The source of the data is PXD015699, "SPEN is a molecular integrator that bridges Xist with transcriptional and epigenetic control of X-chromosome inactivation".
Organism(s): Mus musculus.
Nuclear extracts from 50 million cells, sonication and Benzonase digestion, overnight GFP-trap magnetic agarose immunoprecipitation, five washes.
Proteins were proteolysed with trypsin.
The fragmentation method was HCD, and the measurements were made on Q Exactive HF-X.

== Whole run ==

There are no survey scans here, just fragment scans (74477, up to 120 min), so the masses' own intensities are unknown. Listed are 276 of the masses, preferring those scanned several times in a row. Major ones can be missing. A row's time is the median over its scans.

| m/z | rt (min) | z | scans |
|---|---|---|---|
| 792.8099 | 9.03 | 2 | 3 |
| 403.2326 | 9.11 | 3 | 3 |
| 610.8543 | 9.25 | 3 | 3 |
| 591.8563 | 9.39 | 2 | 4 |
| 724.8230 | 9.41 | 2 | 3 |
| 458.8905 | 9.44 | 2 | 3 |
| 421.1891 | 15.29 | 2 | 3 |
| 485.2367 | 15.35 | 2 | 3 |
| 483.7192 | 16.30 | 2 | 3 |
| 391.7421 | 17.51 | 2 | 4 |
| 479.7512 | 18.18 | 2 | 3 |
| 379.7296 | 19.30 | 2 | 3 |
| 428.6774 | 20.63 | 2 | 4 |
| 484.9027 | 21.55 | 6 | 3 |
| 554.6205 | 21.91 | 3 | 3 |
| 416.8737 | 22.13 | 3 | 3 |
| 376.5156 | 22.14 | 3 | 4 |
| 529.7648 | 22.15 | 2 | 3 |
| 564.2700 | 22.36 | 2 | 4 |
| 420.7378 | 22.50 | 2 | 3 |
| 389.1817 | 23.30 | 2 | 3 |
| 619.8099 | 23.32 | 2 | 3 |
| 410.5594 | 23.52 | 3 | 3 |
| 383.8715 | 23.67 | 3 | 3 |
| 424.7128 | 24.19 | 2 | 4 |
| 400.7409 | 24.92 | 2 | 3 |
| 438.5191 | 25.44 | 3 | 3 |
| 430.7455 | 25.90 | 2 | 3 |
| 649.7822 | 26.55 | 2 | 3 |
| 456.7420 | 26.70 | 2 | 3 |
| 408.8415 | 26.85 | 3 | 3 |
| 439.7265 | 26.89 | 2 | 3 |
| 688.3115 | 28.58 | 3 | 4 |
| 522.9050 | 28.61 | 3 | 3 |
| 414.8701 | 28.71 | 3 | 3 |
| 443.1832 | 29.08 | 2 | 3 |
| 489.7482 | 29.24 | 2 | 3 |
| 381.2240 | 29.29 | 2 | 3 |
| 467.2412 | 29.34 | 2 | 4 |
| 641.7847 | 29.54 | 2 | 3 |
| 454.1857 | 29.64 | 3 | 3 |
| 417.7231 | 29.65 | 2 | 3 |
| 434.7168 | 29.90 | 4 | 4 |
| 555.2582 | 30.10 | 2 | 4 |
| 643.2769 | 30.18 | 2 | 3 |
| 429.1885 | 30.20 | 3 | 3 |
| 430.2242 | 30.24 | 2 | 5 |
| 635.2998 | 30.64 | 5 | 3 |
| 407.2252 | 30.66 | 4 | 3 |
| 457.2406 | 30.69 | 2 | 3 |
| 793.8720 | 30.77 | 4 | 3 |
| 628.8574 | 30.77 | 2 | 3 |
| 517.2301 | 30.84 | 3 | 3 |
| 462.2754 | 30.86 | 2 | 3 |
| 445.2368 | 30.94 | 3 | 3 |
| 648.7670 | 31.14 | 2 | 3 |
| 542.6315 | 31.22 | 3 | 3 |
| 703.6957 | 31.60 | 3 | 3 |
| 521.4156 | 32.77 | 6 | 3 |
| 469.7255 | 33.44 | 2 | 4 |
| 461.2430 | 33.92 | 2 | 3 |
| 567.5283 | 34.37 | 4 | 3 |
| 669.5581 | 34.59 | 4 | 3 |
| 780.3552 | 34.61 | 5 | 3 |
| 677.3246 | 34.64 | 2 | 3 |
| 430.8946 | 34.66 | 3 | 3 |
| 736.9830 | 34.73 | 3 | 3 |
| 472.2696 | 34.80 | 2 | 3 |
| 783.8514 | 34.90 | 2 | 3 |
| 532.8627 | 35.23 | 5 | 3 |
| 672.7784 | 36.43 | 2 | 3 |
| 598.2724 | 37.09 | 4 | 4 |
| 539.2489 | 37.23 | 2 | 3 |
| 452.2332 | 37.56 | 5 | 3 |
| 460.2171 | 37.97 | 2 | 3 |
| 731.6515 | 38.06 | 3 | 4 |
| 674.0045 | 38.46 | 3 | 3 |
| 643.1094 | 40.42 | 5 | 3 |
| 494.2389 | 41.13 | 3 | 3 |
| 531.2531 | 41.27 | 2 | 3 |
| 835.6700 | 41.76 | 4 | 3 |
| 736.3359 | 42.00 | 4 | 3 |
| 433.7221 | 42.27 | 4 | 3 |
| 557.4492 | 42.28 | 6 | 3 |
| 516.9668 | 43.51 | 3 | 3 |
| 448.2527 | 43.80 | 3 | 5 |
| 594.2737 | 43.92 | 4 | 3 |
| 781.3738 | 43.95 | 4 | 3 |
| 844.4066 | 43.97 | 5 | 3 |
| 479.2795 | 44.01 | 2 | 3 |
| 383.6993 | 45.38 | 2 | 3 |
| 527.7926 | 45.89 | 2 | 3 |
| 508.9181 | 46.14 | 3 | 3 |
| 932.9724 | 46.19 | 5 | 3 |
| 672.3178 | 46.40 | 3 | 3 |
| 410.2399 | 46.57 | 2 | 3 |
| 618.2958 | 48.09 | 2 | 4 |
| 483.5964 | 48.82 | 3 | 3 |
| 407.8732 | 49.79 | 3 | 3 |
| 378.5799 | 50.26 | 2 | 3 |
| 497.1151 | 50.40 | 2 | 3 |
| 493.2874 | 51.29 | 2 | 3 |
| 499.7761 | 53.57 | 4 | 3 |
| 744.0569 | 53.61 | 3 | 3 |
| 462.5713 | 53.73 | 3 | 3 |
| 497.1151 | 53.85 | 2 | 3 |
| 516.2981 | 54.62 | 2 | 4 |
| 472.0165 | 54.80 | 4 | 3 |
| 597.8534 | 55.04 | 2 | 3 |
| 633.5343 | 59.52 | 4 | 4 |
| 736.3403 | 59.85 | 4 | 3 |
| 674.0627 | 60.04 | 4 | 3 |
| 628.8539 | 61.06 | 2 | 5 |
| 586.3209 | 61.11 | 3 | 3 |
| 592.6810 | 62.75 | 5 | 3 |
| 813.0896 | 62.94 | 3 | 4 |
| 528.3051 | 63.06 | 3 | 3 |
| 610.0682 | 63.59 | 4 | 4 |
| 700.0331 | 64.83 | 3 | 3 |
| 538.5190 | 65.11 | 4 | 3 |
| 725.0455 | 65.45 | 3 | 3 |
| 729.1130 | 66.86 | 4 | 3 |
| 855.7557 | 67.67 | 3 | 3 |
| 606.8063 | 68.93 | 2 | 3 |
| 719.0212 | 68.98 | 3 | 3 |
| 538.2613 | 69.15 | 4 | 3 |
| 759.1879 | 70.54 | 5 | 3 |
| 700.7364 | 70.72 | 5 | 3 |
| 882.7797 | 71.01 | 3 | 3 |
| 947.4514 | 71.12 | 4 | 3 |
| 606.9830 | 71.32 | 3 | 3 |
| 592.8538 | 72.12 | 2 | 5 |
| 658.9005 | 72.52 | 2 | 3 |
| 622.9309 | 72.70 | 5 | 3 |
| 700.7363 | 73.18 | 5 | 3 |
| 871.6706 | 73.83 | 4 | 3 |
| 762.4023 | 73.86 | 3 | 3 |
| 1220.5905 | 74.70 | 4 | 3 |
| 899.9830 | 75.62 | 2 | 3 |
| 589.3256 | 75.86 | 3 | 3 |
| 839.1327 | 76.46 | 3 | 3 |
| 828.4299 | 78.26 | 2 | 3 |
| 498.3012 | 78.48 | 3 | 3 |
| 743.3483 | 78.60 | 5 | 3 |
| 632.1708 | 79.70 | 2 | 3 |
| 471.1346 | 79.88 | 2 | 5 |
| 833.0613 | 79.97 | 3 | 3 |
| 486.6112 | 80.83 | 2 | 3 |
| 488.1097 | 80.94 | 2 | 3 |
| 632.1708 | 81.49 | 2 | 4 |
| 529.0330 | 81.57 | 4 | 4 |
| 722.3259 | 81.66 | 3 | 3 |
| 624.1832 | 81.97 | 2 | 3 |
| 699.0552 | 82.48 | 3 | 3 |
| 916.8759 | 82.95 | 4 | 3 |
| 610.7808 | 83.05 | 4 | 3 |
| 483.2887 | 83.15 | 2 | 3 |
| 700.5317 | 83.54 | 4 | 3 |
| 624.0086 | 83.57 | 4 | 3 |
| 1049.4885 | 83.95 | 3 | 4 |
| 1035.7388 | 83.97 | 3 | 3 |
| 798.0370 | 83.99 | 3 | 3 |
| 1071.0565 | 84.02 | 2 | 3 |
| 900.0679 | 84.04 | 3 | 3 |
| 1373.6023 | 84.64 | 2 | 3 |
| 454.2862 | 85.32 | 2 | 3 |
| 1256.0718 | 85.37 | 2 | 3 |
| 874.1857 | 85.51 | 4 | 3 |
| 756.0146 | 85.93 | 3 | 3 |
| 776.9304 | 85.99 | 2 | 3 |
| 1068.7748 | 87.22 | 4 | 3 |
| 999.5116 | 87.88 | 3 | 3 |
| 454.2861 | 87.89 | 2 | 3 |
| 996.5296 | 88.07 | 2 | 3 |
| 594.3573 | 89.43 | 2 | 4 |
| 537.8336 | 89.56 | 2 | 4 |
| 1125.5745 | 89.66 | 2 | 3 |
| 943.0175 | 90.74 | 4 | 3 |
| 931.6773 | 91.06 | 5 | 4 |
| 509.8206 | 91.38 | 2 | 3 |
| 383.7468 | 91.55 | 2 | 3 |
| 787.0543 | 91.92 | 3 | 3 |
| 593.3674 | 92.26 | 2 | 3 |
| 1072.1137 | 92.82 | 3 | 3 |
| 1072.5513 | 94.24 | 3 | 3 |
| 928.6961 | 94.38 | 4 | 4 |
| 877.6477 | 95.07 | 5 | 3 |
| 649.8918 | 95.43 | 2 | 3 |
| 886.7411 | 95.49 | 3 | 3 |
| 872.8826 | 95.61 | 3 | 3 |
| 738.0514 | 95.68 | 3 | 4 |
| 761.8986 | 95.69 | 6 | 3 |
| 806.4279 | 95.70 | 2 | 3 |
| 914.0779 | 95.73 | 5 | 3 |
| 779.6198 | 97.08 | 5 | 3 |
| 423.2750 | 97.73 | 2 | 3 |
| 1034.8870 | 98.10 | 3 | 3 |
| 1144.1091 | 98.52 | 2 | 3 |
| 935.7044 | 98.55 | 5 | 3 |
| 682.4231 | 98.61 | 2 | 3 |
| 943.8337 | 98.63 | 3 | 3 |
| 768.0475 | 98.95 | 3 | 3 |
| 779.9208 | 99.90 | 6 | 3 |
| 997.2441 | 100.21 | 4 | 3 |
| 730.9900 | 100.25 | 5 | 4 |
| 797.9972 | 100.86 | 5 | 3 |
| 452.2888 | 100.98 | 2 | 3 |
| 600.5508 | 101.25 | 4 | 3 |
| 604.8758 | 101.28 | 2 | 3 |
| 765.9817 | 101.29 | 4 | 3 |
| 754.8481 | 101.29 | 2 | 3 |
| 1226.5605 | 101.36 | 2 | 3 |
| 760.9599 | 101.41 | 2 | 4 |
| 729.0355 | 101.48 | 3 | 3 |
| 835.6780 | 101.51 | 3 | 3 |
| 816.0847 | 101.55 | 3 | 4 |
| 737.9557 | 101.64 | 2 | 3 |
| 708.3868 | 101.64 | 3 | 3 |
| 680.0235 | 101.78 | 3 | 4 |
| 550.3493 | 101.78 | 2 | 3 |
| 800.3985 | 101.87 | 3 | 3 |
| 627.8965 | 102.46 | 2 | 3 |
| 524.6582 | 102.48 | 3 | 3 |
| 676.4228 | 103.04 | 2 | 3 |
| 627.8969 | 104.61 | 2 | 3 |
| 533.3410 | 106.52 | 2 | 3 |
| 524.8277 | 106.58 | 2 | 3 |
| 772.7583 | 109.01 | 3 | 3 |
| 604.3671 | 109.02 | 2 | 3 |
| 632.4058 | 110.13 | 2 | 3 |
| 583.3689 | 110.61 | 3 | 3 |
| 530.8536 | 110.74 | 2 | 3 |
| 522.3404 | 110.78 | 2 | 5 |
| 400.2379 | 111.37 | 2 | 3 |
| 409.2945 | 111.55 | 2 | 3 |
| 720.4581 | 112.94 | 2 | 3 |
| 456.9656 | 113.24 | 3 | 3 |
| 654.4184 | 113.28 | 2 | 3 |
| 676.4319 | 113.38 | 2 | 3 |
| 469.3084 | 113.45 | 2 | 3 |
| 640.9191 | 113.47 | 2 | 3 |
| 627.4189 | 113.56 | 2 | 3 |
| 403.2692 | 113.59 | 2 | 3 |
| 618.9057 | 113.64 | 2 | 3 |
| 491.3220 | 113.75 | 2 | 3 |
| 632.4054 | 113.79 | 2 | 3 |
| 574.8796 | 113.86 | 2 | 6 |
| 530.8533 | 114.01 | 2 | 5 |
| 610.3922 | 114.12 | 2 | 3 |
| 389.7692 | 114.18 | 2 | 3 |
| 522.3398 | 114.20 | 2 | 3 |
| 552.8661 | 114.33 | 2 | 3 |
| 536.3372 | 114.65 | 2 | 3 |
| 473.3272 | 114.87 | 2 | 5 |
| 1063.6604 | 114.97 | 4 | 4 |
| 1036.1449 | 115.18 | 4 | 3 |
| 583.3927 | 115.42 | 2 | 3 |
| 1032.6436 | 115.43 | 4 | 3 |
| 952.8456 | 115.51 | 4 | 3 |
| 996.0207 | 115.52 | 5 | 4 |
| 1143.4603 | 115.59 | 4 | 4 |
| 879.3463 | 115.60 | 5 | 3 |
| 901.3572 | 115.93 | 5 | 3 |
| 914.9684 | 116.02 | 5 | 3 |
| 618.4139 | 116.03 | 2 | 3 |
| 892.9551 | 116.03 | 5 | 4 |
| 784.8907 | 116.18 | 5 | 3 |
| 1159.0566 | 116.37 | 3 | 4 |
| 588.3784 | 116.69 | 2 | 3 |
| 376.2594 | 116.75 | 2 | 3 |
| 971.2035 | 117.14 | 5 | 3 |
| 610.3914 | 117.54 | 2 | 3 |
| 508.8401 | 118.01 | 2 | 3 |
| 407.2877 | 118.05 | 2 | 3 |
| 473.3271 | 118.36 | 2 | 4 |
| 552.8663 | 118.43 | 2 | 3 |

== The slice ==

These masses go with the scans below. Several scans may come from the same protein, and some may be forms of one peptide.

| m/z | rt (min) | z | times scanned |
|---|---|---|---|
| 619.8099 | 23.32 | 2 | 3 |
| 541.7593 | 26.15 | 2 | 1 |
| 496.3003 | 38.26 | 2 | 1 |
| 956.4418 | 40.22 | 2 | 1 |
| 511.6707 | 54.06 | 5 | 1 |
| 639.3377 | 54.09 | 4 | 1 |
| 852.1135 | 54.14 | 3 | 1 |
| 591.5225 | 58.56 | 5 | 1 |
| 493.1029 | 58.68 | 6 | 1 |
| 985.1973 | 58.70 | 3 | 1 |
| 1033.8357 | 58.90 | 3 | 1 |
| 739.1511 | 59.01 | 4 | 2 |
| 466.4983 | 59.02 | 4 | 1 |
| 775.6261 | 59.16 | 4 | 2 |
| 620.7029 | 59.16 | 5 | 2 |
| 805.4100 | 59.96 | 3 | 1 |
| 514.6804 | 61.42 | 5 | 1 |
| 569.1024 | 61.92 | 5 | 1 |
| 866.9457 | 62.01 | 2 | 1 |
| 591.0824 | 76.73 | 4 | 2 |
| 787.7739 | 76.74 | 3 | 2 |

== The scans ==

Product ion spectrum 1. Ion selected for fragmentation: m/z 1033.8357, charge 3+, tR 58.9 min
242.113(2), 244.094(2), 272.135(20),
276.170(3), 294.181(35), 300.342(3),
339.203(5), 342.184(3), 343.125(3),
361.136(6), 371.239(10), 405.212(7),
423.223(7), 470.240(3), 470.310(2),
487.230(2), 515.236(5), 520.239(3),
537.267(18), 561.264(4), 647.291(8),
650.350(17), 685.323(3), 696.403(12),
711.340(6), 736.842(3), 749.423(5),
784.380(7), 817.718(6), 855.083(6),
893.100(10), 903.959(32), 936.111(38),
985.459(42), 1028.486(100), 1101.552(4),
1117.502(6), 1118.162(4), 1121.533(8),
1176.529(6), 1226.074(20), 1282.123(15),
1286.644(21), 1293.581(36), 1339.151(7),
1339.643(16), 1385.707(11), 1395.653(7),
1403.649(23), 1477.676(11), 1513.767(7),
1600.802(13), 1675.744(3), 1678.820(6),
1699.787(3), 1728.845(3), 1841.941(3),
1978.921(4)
Fragment ions: y2 = 294.181, y3 = 423.223, y4 = 537.267, y5 = 650.350, y6 = 749.423, y13 = 1678.820, y14^2 = 903.959, b2 = 272.135, b4 = 515.236, b10 = 1121.533, b10^2 = 561.264, b12 = 1293.581, b12^2 = 647.291, b13^2 = 711.340, b22^2 = 1282.123, b23^2 = 1339.151, b24^2 = 1403.649, y2-18 = 276.170, y3-18 = 405.212, y4-17 = 520.239, PAMGI internal = 470.240, b23^2 13C = 1339.643
Best hit: RDGWPAMGIHGDKSQQERDWVLNEFK
How sure: fairly high

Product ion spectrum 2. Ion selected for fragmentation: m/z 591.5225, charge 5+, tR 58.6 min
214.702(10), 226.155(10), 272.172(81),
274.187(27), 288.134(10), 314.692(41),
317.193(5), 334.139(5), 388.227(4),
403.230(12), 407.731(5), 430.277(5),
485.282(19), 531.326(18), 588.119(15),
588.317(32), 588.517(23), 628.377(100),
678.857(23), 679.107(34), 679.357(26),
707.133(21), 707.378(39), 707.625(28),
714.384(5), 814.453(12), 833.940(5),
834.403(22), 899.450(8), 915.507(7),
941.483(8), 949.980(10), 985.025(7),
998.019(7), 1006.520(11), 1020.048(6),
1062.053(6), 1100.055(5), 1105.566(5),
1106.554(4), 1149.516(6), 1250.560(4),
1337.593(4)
Fragment ions: y2 = 274.187, y3 = 403.230, y4 = 531.326, y5 = 628.377, y5^2 = 314.692, y6 = 814.453, y6^2 = 407.731, y7 = 915.507, b17^2 = 1020.048, b18-17^2 = 1062.053, prec-17^5 = 588.119, prec-17^5 13C = 588.317, prec-17^5 13C2 = 588.517
Best hit: KIVDQIRPDRQTLMWSATWPKEVR
How sure: fairly high

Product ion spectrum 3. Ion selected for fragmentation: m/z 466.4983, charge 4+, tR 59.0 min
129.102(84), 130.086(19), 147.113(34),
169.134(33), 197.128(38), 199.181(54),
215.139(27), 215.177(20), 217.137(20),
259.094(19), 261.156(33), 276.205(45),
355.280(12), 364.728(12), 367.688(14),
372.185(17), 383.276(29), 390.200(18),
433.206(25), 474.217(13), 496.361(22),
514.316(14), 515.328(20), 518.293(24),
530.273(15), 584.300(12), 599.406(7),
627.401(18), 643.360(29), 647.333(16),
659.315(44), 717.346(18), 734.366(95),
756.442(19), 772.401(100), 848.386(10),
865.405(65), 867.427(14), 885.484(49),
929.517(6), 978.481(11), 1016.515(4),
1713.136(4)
Fragment ions: y1 = 147.113, y2 = 261.156, y3 = 390.200, y4 = 518.293, y5 = 647.333, y6 = 734.366, y6^2 = 367.688, y7 = 865.405, y7^2 = 433.206, y8 = 978.481, b3 = 383.276, b4 = 496.361, b5 = 627.401, b6 = 756.442, b7 = 885.484, y1-18 = 129.102, y1-17 = 130.086, y3-18 = 372.185, y6-17 = 717.346, y7-17 = 848.386, a2 = 199.181, a3 = 355.280, a5 = 599.406, EE internal = 259.094, SEKE internal = 474.217, IRLM internal = 514.316, RLME internal = 530.273
Best hit: LIRLMEEIMSEKENK
How sure: high

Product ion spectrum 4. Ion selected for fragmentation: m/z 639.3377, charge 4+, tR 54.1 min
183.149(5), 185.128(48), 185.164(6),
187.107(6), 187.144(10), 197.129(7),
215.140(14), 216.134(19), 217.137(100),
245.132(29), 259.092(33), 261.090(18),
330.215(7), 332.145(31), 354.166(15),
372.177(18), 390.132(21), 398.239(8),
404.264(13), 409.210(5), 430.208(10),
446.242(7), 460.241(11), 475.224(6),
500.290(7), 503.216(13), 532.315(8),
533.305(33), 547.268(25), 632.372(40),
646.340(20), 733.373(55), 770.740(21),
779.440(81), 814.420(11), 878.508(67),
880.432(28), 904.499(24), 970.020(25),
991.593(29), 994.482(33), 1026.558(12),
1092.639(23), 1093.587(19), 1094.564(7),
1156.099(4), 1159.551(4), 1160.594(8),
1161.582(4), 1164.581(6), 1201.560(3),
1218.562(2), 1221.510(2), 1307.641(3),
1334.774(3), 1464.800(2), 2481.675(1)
Fragment ions: y3 = 404.264, y4 = 533.305, y5 = 632.372, y6 = 779.440, y7 = 878.508, y8 = 991.593, y9 = 1092.639, y11 = 1334.774, y15^2 = 904.499, y16^2 = 970.020, y17^2 = 1026.558, y19^3 = 770.740, y20^3 = 814.420, b2 = 245.132, b4 = 503.216, a2 = 217.137, a4 = 475.224, TI-28 internal = 187.144, TI-18 internal = 197.129, TI internal = 215.140, EE internal = 259.092, ME internal = 261.090, EEI-18 internal = 354.166, EEI internal = 372.177, MEE internal = 390.132
Best hit: LMEEIMSEKENKTIVFVETKR
How sure: high

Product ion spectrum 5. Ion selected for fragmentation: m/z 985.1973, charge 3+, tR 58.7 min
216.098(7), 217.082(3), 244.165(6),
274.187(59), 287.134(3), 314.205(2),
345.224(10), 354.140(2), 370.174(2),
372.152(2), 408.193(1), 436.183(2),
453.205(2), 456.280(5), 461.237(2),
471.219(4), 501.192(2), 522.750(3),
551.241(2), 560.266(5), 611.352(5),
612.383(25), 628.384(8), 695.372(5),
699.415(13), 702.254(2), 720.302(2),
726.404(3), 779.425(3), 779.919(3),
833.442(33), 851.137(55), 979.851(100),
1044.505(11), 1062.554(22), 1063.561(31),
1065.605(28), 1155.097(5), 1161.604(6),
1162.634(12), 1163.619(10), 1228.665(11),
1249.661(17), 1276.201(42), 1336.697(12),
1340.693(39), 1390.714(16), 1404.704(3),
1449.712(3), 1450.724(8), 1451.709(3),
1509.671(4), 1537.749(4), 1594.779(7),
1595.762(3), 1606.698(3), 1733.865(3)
Fragment ions: y2 = 274.187, y5 = 628.384, y11 = 1390.714, y20^2 = 1249.661, b4 = 456.280, b9 = 1065.605, b10^2 = 611.352, b19^2 = 1163.619, b21^2 = 1276.201, b22^2 = 1340.693, b19-17^2 = 1155.097
Best hit: KIVDQIRPDRQTLMWSATWPKEVR
How sure: fairly high

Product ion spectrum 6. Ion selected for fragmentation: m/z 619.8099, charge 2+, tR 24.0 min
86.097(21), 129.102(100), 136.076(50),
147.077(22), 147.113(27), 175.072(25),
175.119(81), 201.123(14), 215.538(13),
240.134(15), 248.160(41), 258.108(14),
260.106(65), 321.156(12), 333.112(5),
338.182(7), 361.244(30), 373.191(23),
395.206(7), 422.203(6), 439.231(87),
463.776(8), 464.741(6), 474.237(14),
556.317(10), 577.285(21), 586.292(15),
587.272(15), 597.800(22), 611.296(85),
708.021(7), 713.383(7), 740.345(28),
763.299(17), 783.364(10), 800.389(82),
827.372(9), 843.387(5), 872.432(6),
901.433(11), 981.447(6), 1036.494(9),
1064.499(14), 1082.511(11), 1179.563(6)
Fragment ions: y1 = 175.119, y2 = 338.182, y3 = 439.231, y9 = 1082.511, b5 = 586.292, b7 = 800.389, b8 = 901.433, b9 = 1064.499, y2-17 = 321.156, y3-17 = 422.203, b7-17 = 783.364, prec-17^2 = 611.296, QE internal = 258.108, immonium Y = 136.076
Best hit: RTAQEVDTYR
How sure: high

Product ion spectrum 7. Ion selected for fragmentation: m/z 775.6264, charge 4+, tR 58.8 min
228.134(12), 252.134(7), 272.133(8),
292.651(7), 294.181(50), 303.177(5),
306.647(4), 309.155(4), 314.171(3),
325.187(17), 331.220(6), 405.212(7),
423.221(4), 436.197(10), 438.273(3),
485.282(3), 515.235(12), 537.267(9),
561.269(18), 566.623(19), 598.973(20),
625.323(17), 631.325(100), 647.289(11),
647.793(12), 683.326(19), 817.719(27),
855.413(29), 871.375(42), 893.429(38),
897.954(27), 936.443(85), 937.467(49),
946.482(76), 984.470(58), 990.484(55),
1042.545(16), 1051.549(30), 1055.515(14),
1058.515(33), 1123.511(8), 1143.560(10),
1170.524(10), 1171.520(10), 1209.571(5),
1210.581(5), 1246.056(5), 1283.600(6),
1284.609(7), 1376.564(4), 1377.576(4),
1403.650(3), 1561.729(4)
The same neutral mass as scan 1, in a different charge state and at about the same time. The peaks in common include scan 1's b2, b4, b10^2, b12^2, b24^2, y2, y3 and y4.
Fragment ions: y2 = 294.181, y3 = 423.221, y4 = 537.267, y17^2 = 1058.515, y19^2 = 1143.560, b2 = 272.133, b4 = 515.235, b5^2 = 306.647, b6 = 683.326, b8 = 871.375, b8^2 = 436.197, b9 = 984.470, b10^2 = 561.269, b12^2 = 647.289, b24^2 = 1403.650, y3-18 = 405.212, y22-17^2 = 1284.609, b12^2 13C = 647.793
Best hit: RDGWPAMGIHGDKSQQERDWVLNEFK
How sure: fairly high

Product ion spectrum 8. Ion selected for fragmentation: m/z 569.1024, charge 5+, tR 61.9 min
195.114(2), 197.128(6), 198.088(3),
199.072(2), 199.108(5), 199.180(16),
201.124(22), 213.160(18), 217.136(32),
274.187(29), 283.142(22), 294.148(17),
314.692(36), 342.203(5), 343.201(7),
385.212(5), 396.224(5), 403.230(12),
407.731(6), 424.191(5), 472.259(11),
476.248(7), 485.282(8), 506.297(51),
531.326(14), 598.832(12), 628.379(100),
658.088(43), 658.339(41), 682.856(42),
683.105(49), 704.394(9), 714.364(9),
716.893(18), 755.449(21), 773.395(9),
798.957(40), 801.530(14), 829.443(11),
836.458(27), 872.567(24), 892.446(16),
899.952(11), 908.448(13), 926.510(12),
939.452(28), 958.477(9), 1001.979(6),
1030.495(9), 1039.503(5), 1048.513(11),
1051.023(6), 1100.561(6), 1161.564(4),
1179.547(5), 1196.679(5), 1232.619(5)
Against scan 2, this peptide measures about 112.10 Da lighter. Recurring here: scan 2's y2, y3, y4, y5, y5^2 and y6^2.
Fragment ions: y2 = 274.187, y3 = 403.230, y4 = 531.326, y5 = 628.379, y5^2 = 314.692, y6^2 = 407.731, b2 = 213.160
Best hit: IVDQIRPDRQTLM[Oxidation]WSATWPKEVR
How sure: fairly high

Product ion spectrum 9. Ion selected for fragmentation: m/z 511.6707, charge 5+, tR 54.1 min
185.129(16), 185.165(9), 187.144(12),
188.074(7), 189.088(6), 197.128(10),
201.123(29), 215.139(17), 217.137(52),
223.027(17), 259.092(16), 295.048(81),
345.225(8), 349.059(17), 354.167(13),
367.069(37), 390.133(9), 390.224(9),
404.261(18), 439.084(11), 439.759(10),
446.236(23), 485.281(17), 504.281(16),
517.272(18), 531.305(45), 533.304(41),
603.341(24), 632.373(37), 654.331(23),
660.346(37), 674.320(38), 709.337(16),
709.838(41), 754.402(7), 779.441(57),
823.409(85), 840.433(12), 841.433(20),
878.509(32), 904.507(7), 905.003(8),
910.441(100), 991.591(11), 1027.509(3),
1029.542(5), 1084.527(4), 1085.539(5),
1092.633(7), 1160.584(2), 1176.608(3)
Same neutral mass as scan 4, in a different charge state and at about the same time. Recurring here: scan 4's y3, y4, y5, y6, y7, y8, y9 and y15^2.
Fragment ions: y3 = 404.261, y4 = 533.304, y5 = 632.373, y6 = 779.441, y6^2 = 390.224, y7 = 878.509, y7^2 = 439.759, y8 = 991.591, y9 = 1092.633, y13^3 = 531.305, y15^2 = 904.507, y15^3 = 603.341, a2 = 217.137, MEE internal = 390.133, y15^2 13C = 905.003
Best hit: LMEEIMSEKENKTIVFVETKR
How sure: fairly high
Further peaks fit a co-eluting peptide: IADFGWSVHAPSSR, charge 3, m/z 510.59; its peaks: b2 = 185.129, y4 = 446.236, y5 = 517.272, y6 = 654.331, y8 = 840.433, b10 = 1084.527

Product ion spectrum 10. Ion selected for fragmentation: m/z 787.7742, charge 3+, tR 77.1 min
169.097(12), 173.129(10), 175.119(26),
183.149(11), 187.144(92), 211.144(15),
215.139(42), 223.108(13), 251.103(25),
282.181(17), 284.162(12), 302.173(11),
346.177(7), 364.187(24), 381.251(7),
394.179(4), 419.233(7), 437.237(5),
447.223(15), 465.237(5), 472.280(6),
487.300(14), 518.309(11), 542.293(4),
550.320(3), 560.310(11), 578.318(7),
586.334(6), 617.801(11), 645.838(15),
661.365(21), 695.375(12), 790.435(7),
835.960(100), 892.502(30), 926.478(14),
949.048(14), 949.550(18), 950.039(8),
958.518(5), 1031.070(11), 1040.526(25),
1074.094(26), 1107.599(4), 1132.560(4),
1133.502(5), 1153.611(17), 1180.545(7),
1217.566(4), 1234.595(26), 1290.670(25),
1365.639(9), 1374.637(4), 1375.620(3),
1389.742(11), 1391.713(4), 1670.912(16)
Fragment ions: y1 = 175.119, y5 = 661.365, y7 = 926.478, y8 = 1040.526, y9 = 1153.611, y10 = 1290.670, y10^2 = 645.838, y11 = 1389.742, y11^2 = 695.375, y14 = 1670.912, y14^2 = 835.960, y15^2 = 892.502, y16^2 = 949.048, y18^2 = 1074.094, b2 = 215.139, b3 = 302.173, b4 = 465.237, b5 = 578.318, b3-18 = 284.162, b4-18 = 447.223, b5-18 = 560.310, a2 = 187.144, a4 = 437.237, a5 = 550.320, PA internal = 169.097, LP-28 internal = 183.149, LP internal = 211.144, SY-28 internal = 223.108, SY internal = 251.103, LPA internal = 282.181, LSY-18 internal = 346.177, LSY internal = 364.187, PAIV internal = 381.251, PAIVH internal = 518.309, y16^2 13C = 949.550
Best hit: TLSYLLPAIVHINHQPFLER
How sure: high

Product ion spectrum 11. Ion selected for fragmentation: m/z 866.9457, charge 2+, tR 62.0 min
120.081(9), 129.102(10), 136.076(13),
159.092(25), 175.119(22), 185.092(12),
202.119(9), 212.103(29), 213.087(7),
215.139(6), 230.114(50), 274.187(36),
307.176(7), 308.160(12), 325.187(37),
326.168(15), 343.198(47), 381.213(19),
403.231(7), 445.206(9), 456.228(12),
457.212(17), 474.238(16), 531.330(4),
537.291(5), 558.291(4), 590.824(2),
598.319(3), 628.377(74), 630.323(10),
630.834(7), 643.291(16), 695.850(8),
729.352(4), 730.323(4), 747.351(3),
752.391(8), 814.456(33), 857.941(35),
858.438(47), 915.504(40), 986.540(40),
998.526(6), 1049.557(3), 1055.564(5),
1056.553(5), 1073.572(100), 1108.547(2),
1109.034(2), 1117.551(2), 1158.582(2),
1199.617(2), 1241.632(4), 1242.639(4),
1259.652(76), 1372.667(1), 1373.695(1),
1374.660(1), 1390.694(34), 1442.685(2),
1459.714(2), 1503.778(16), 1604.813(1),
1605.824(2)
Relative to scan 5, this peptide measures about 1220.69 Da lighter. Shared peaks include scan 5's y2, y5 and y11.
Fragment ions: y1 = 175.119, y2 = 274.187, y3 = 403.231, y4 = 531.330, y5 = 628.377, y6 = 814.456, y7 = 915.504, y8 = 986.540, y9 = 1073.572, y9^2 = 537.291, y10 = 1259.652, y11 = 1390.694, y11^2 = 695.850, y12 = 1503.778, y12^2 = 752.391, y13 = 1604.813, b2 = 230.114, b3 = 343.198, b4 = 474.238, b6 = 747.351, b12 = 1459.714, y9-18 = 1055.564, y9-17 = 1056.553, y10-18 = 1241.632, b2-18 = 212.103, b2-17 = 213.087, b3-18 = 325.187, b3-17 = 326.168, b4-18 = 456.228, b4-17 = 457.212, b5-17 = 643.291, b6-17 = 730.323, b12-17 = 1442.685, a2 = 202.119, prec-18^2 = 857.941, prec-17^2 = 858.438, TL internal = 215.139, immonium W = 159.092, y10-18 13C = 1242.639, y13 13C = 1605.824
Best hit: QTLMWSATWPKEVR
How sure: high

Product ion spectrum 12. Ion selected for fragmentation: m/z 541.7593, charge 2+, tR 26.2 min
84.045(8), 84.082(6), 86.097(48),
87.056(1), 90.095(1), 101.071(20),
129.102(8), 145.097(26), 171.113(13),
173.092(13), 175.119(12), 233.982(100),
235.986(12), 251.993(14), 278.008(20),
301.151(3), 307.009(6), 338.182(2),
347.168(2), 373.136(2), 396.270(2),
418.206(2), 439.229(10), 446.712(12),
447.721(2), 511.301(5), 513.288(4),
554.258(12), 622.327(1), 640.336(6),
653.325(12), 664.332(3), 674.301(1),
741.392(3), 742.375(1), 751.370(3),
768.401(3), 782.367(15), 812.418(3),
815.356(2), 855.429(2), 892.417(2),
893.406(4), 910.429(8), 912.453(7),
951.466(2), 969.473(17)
Relative to scan 6, this peptide measures about 156.10 Da lighter. Recurring here: that scan's y1, y2 and y3.
Fragment ions: y1 = 175.119, y2 = 338.182, y3 = 439.229, y4 = 554.258, y5 = 653.325, y6 = 782.367, y7 = 910.429, b2 = 173.092, b3 = 301.151, y7-18 = 892.417, y7-17 = 893.406, y7-18^2 = 446.712, a2 = 145.097, immonium E-18 = 84.045, immonium Q = 101.071
Best hit: TAQEVDTYR
How sure: high

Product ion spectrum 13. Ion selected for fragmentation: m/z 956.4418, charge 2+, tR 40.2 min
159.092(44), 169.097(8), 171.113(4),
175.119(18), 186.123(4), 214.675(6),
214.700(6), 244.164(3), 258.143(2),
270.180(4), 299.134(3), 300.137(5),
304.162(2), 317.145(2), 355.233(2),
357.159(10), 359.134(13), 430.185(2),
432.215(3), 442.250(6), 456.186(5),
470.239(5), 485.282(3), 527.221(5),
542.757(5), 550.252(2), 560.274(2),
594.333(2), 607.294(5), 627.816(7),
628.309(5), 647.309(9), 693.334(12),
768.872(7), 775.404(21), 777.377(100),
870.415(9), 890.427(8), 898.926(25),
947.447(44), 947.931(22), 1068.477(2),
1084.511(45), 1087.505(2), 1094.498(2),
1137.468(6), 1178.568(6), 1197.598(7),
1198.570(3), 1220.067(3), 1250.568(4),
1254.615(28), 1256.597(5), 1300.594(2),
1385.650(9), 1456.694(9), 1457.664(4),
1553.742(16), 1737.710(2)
Fragment ions: y1 = 175.119, y2 = 304.162, y3 = 432.215, y4 = 560.274, y5 = 647.309, y6 = 775.404, y7 = 890.427, y8 = 947.447, y9 = 1084.511, y9^2 = 542.757, y10 = 1197.598, y11 = 1254.615, y11^2 = 627.816, y12 = 1385.650, y12^2 = 693.334, y13 = 1456.694, y14 = 1553.742, y14^2 = 777.377, y15^2 = 870.415, y16^2 = 898.926, b3 = 359.134, b4 = 456.186, b5 = 527.221, b11 = 1137.468, y14-17^2 = 768.872, prec-17^2 = 947.931, PA internal = 169.097, GI internal = 171.113, PAM internal = 300.137, PAMG internal = 357.159, PAMGI internal = 470.239, immonium W = 159.092
Best hit: DGWPAMGIHGDKSQQER
How sure: high

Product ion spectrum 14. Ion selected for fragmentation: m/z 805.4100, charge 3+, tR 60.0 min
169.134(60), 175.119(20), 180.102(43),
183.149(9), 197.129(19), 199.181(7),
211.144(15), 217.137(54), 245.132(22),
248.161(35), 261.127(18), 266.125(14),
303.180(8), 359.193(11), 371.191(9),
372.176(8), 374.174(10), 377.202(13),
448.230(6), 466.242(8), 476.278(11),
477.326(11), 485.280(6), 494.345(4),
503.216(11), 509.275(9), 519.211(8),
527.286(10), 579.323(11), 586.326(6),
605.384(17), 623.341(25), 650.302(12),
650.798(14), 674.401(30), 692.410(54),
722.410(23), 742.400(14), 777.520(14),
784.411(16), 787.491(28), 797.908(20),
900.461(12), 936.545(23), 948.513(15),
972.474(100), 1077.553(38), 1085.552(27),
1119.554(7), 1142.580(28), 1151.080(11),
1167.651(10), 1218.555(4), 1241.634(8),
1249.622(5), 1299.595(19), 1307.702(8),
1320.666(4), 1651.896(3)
Fragment ions: y2 = 248.161, y3 = 377.202, y4 = 476.278, y5 = 623.341, y6 = 722.410, y8 = 936.545, y14 = 1651.896, y16^2 = 948.513, y18^2 = 1077.553, y19^2 = 1151.080, b2 = 261.127, b4 = 519.211, y3-18 = 359.193, y3-18^2 = 180.102, b2-64 = 197.129, b10-18 = 1218.555, EEI internal = 372.176, EIM internal = 374.174, EEIM internal = 503.216
Best hit: LM[Oxidation]EEIMSEKENKTIVFVETK
How sure: low
Close rivals: LMEEIM[Oxidation]SEKENKTIVFVETK, low
The peaks do not settle the modification site.

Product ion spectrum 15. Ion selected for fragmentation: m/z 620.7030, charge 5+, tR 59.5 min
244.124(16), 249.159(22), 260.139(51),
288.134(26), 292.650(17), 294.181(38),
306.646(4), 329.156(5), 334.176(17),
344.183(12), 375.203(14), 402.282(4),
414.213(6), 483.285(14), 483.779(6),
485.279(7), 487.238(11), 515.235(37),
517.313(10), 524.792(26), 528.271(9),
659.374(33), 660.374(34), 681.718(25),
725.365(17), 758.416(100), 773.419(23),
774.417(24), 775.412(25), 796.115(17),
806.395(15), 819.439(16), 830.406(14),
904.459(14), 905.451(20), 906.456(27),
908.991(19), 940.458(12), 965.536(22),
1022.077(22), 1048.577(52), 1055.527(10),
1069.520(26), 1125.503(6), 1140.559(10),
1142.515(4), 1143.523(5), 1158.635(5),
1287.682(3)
Same neutral mass as scan 7, in a different charge state. Recurring here: that scan's b4, b5^2 and y2.
Fragment ions: y2 = 294.181, y20^3 = 806.395, b3 = 329.156, b4 = 515.235, b5^2 = 306.646, a4 = 487.238
Best hit: RDGWPAMGIHGDKSQQERDWVLNEFK
How sure: low

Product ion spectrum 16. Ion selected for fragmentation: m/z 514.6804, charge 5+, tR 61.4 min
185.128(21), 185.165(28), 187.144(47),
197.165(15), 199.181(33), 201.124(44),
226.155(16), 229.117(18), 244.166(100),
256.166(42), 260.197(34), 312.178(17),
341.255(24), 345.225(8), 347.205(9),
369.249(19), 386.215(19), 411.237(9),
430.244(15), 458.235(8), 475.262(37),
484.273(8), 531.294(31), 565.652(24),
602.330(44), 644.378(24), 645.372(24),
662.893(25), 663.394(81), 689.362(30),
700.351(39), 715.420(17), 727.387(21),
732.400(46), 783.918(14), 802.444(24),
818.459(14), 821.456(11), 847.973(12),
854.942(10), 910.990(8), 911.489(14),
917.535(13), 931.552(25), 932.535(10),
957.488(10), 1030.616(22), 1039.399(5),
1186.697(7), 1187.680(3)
Against scan 2, this peptide measures about 384.21 Da lighter. Moved by the same mass: scan 2's y5 to 244.166 (y2 here), y6 to 430.244 (y3 here), y7 to 531.294 (y4 here).
Fragment ions: y2 = 244.166, y3 = 430.244, y4 = 531.294, y5 = 602.330, y6 = 689.362, b3 = 341.255, b12^3 = 484.273, b14^2 = 847.973, b14^3 = 565.652, y2-18 = 226.155, RQT internal = 386.215
Best hit: KIVDQIRPDRQTLMWSATWPK
How sure: fairly high
Further peaks fit a co-eluting peptide: KDIEDVLSGIQTAR, charge 3, m/z 515.61; its peaks: y3 = 347.205, y4 = 475.262, y6 = 645.372, b6 = 700.351, y7 = 732.400, b9 = 957.488

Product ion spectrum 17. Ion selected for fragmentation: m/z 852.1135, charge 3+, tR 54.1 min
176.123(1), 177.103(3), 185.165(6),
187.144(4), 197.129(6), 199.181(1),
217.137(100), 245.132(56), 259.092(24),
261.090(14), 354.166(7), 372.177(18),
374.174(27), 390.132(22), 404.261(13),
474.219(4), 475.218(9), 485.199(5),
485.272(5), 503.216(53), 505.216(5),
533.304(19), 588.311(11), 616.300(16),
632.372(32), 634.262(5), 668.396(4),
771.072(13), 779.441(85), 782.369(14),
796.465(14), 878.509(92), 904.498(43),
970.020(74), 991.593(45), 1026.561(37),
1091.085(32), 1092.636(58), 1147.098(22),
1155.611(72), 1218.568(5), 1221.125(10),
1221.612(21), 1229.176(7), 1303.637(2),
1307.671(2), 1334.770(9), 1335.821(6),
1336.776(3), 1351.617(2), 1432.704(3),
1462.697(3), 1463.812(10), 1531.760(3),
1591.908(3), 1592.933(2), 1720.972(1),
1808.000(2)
The same neutral mass as scan 9, in a different charge state and at about the same time. Shared peaks include scan 9's y3, y4, y5, y6, y7, y8, y9 and y15^2.
Fragment ions: y3 = 404.261, y4 = 533.304, y5 = 632.372, y6 = 779.441, y7 = 878.509, y8 = 991.593, y9 = 1092.636, y11 = 1334.770, y12 = 1463.812, y13 = 1591.908, y13^2 = 796.465, y14 = 1720.972, y15 = 1808.000, y15^2 = 904.498, y16^2 = 970.020, y17^2 = 1026.561, y18^2 = 1091.085, y19^2 = 1155.611, y20^2 = 1221.125, b2 = 245.132, b3 = 374.174, b4 = 503.216, b5 = 616.300, b12 = 1462.697, b13^2 = 782.369, y19-17^2 = 1147.098, a2 = 217.137, a4 = 475.218, EE internal = 259.092, ME internal = 261.090, EEI-18 internal = 354.166, EEI internal = 372.177, MEE internal = 390.132, SEKE internal = 474.219
Best hit: LMEEIMSEKENKTIVFVETKR
How sure: high

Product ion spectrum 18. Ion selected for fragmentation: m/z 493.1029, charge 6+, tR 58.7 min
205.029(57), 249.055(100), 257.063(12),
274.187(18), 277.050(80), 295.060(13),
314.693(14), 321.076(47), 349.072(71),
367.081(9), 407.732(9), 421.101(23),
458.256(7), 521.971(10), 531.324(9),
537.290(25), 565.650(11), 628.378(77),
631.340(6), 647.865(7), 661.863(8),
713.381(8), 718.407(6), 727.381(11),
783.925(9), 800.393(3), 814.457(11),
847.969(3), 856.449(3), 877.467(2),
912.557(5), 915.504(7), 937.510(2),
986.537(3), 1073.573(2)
The same neutral mass as scan 2, in a different charge state and at about the same time. Recurring here: scan 2's y2, y4, y5, y5^2, y6, y6^2 and y7.
Fragment ions: y2 = 274.187, y4 = 531.324, y5 = 628.378, y5^2 = 314.693, y6 = 814.457, y6^2 = 407.732, y7 = 915.504, y7^2 = 458.256, y8 = 986.537, y9 = 1073.573, y9^2 = 537.290, b13^3 = 521.971, b14^2 = 847.969, b14^3 = 565.650
Best hit: KIVDQIRPDRQTLMWSATWPKEVR
How sure: fairly high

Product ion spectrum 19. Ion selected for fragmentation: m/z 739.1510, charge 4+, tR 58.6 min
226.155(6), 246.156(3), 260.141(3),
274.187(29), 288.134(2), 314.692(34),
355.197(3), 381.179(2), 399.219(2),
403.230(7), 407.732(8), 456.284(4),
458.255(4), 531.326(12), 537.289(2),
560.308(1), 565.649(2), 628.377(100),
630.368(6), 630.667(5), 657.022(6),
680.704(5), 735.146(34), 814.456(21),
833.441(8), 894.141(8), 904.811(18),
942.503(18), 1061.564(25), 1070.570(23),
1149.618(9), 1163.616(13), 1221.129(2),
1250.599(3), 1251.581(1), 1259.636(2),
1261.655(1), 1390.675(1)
The same neutral mass as scan 18, at another charge and at about the same time. Shared peaks include that scan's y2, y4, y5, y5^2, y6, y6^2, y7^2 and y9^2.
Fragment ions: y2 = 274.187, y3 = 403.230, y4 = 531.326, y5 = 628.377, y5^2 = 314.692, y6 = 814.456, y6^2 = 407.732, y7^2 = 458.255, y9^2 = 537.289, y10 = 1259.636, y11 = 1390.675, y20^3 = 833.441, y22^3 = 904.811, y23^3 = 942.503, b4 = 456.284, b14^3 = 565.649, b18^2 = 1070.570, b19^2 = 1163.616, b22^3 = 894.141, y6-17^2 = 399.219, b18-18^2 = 1061.564, PK internal = 226.155, TW-28 internal = 260.141, TW internal = 288.134, PKE internal = 355.197
Best hit: KIVDQIRPDRQTLMWSATWPKEVR
How sure: high

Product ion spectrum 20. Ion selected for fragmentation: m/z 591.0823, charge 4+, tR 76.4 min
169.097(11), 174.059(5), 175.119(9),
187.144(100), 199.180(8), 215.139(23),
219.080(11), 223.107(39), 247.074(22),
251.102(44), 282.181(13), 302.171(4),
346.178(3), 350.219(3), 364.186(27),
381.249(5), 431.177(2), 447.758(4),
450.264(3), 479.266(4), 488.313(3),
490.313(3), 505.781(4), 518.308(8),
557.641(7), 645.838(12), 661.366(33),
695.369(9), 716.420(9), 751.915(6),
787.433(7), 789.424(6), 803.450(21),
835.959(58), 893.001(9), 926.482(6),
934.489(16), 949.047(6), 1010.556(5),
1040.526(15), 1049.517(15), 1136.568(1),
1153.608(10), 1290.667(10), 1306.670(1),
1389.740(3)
The same neutral mass as scan 10, at another charge. Shared peaks include that scan's y8, y9, y10, y10^2, y11, y11^2, y14^2 and y16^2.
Fragment ions: y1 = 175.119, y5 = 661.366, y6 = 789.424, y7 = 926.482, y8 = 1040.526, y9 = 1153.608, y10 = 1290.667, y10^2 = 645.838, y11 = 1389.740, y11^2 = 695.369, y12^2 = 751.915, y13^2 = 787.433, y14^2 = 835.959, y14^3 = 557.641, y16^2 = 949.047, b2 = 215.139, b3 = 302.171, a2 = 187.144, PA internal = 169.097, SY-28 internal = 223.107, SY internal = 251.102, LPA internal = 282.181, LSY-18 internal = 346.178, IVH internal = 350.219, LSY internal = 364.186, PAIV internal = 381.249, PAIVH internal = 518.308
Best hit: TLSYLLPAIVHINHQPFLER
How sure: high

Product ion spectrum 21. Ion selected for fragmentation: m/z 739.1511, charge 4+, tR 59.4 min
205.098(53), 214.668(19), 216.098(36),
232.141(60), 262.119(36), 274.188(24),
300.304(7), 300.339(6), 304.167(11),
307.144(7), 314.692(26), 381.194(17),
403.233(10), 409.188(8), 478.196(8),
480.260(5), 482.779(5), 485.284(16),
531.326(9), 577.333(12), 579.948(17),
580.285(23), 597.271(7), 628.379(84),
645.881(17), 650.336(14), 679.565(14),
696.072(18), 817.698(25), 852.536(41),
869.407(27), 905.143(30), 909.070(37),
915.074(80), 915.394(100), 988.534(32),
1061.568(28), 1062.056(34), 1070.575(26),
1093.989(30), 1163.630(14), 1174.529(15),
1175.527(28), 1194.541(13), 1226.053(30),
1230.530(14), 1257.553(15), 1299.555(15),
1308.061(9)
The same precursor as scan 19. The peaks in common include that scan's b18^2, y2, y3, y4, y5 and y5^2.
Fragment ions: y2 = 274.188, y3 = 403.233, y4 = 531.326, y5 = 628.379, y5^2 = 314.692, b18^2 = 1070.575, b18-18^2 = 1061.568, b18-17^2 = 1062.056
Best hit: KIVDQIRPDRQTLMWSATWPKEVR
How sure: low

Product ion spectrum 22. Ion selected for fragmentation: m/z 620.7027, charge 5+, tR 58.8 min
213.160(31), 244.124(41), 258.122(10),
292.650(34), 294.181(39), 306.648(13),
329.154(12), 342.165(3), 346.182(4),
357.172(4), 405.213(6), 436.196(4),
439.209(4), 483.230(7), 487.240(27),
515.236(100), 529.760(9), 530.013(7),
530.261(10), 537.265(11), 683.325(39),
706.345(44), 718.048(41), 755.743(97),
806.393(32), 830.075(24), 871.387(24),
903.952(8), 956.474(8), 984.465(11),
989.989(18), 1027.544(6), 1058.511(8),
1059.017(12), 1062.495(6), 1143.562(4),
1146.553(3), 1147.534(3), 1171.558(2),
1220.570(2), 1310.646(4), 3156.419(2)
Same neutral mass as scan 7, in a different charge state and at about the same time. Recurring here: scan 7's b6, b8, b8^2, b9, y2, y4, y17^2 and y19^2.
Fragment ions: y2 = 294.181, y4 = 537.265, y14^2 = 903.952, y16^2 = 989.989, y17^2 = 1058.511, y19^2 = 1143.562, y20^3 = 806.393, y21^3 = 830.075, b3 = 329.154, b4 = 515.236, b4^2 = 258.122, b5^2 = 306.648, b6 = 683.325, b6^2 = 342.165, b8 = 871.387, b8^2 = 436.196, b9 = 984.465, y3-18 = 405.213, a4 = 487.240, a9 = 956.474, VL internal = 213.160, MGIH internal = 439.209, y17^2 13C = 1059.017
Best hit: RDGWPAMGIHGDKSQQERDWVLNEFK
How sure: fairly high

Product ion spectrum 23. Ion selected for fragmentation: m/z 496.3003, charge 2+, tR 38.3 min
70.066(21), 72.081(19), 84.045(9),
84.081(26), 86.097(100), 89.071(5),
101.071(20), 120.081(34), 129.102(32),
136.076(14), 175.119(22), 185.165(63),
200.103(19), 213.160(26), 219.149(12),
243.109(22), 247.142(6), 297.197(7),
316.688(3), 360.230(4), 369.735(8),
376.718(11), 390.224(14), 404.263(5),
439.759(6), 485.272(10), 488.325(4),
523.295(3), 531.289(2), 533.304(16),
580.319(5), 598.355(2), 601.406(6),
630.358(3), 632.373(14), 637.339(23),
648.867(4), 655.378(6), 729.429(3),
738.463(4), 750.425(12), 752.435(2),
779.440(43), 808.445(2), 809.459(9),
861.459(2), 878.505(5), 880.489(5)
Relative to scan 9, the neutral mass is about 1562.73 Da lighter. Recurring here: that scan's y3, y4, y5, y6, y6^2, y7 and y7^2.
Fragment ions: y1 = 175.119, y3 = 404.263, y4 = 533.304, y5 = 632.373, y5^2 = 316.688, y6 = 779.440, y6^2 = 390.224, y7 = 878.505, y7^2 = 439.759, b2 = 213.160, b3 = 360.230, a2 = 185.165, VF-28 internal = 219.149, VF internal = 247.142, immonium V = 72.081, immonium E-18 = 84.045, immonium K-17 = 84.081, immonium L/I = 86.097, immonium F = 120.081
Best hit: IVFVETKR
How sure: high

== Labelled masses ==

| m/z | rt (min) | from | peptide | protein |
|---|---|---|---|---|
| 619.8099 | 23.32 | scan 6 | RTAQEVDTYR | Ddx5 |
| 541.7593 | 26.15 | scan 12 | TAQEVDTYR | Ddx5 |
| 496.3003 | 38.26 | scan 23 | IVFVETKR | Ddx5 |
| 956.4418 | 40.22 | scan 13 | DGWPAMGIHGDKSQQER | Ddx5 |
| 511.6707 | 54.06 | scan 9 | LMEEIMSEKENKTIVFVETKR | Ddx5 |
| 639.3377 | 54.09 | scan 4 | LMEEIMSEKENKTIVFVETKR | Ddx5 |
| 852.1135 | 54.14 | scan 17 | LMEEIMSEKENKTIVFVETKR | Ddx5 |
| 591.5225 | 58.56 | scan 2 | KIVDQIRPDRQTLMWSATWPKEVR | Ddx5 (or a close relative) |
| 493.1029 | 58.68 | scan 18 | KIVDQIRPDRQTLMWSATWPKEVR | Ddx5 (or a close relative) |
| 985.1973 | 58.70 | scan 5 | KIVDQIRPDRQTLMWSATWPKEVR | Ddx5 (or a close relative) |
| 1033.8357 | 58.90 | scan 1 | RDGWPAMGIHGDKSQQERDWVLNEFK | Ddx5 |
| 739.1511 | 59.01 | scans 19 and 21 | KIVDQIRPDRQTLMWSATWPKEVR | Ddx5 (or a close relative) |
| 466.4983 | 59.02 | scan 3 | LIRLMEEIMSEKENK | Ddx5 |
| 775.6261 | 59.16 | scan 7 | RDGWPAMGIHGDKSQQERDWVLNEFK | Ddx5 |
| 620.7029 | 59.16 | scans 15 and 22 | RDGWPAMGIHGDKSQQERDWVLNEFK | Ddx5 |
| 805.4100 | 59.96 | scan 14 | LM[Oxidation]EEIMSEKENKTIVFVETK (site uncertain) | Ddx5 |
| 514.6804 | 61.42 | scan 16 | KIVDQIRPDRQTLMWSATWPK | Ddx5 (or a close relative) |
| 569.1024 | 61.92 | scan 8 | IVDQIRPDRQTLM[Oxidation]WSATWPKEVR | Ddx5 (or a close relative) |
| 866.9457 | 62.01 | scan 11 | QTLMWSATWPKEVR | Ddx5 (or a close relative) |
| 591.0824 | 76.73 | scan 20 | TLSYLLPAIVHINHQPFLER | Ddx5 |
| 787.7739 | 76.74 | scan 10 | TLSYLLPAIVHINHQPFLER | Ddx5 |

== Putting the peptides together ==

- Scans 1, 2, 3, 4, 5, 6, 7, 8, 9, 10, 11, 12, 13, 14, 16, 17, 18, 19, 20, 22 and 23: 13 peptides of Probable ATP-dependent RNA helicase DDX5 (Ddx5, Q61656). These scans cover residues 68-77, 145-164, 264-287, 329-352 and 363-388 of its 614 residues. 4 of the peptides could also come from a close relative. Scans 15 and 21 may belong here too.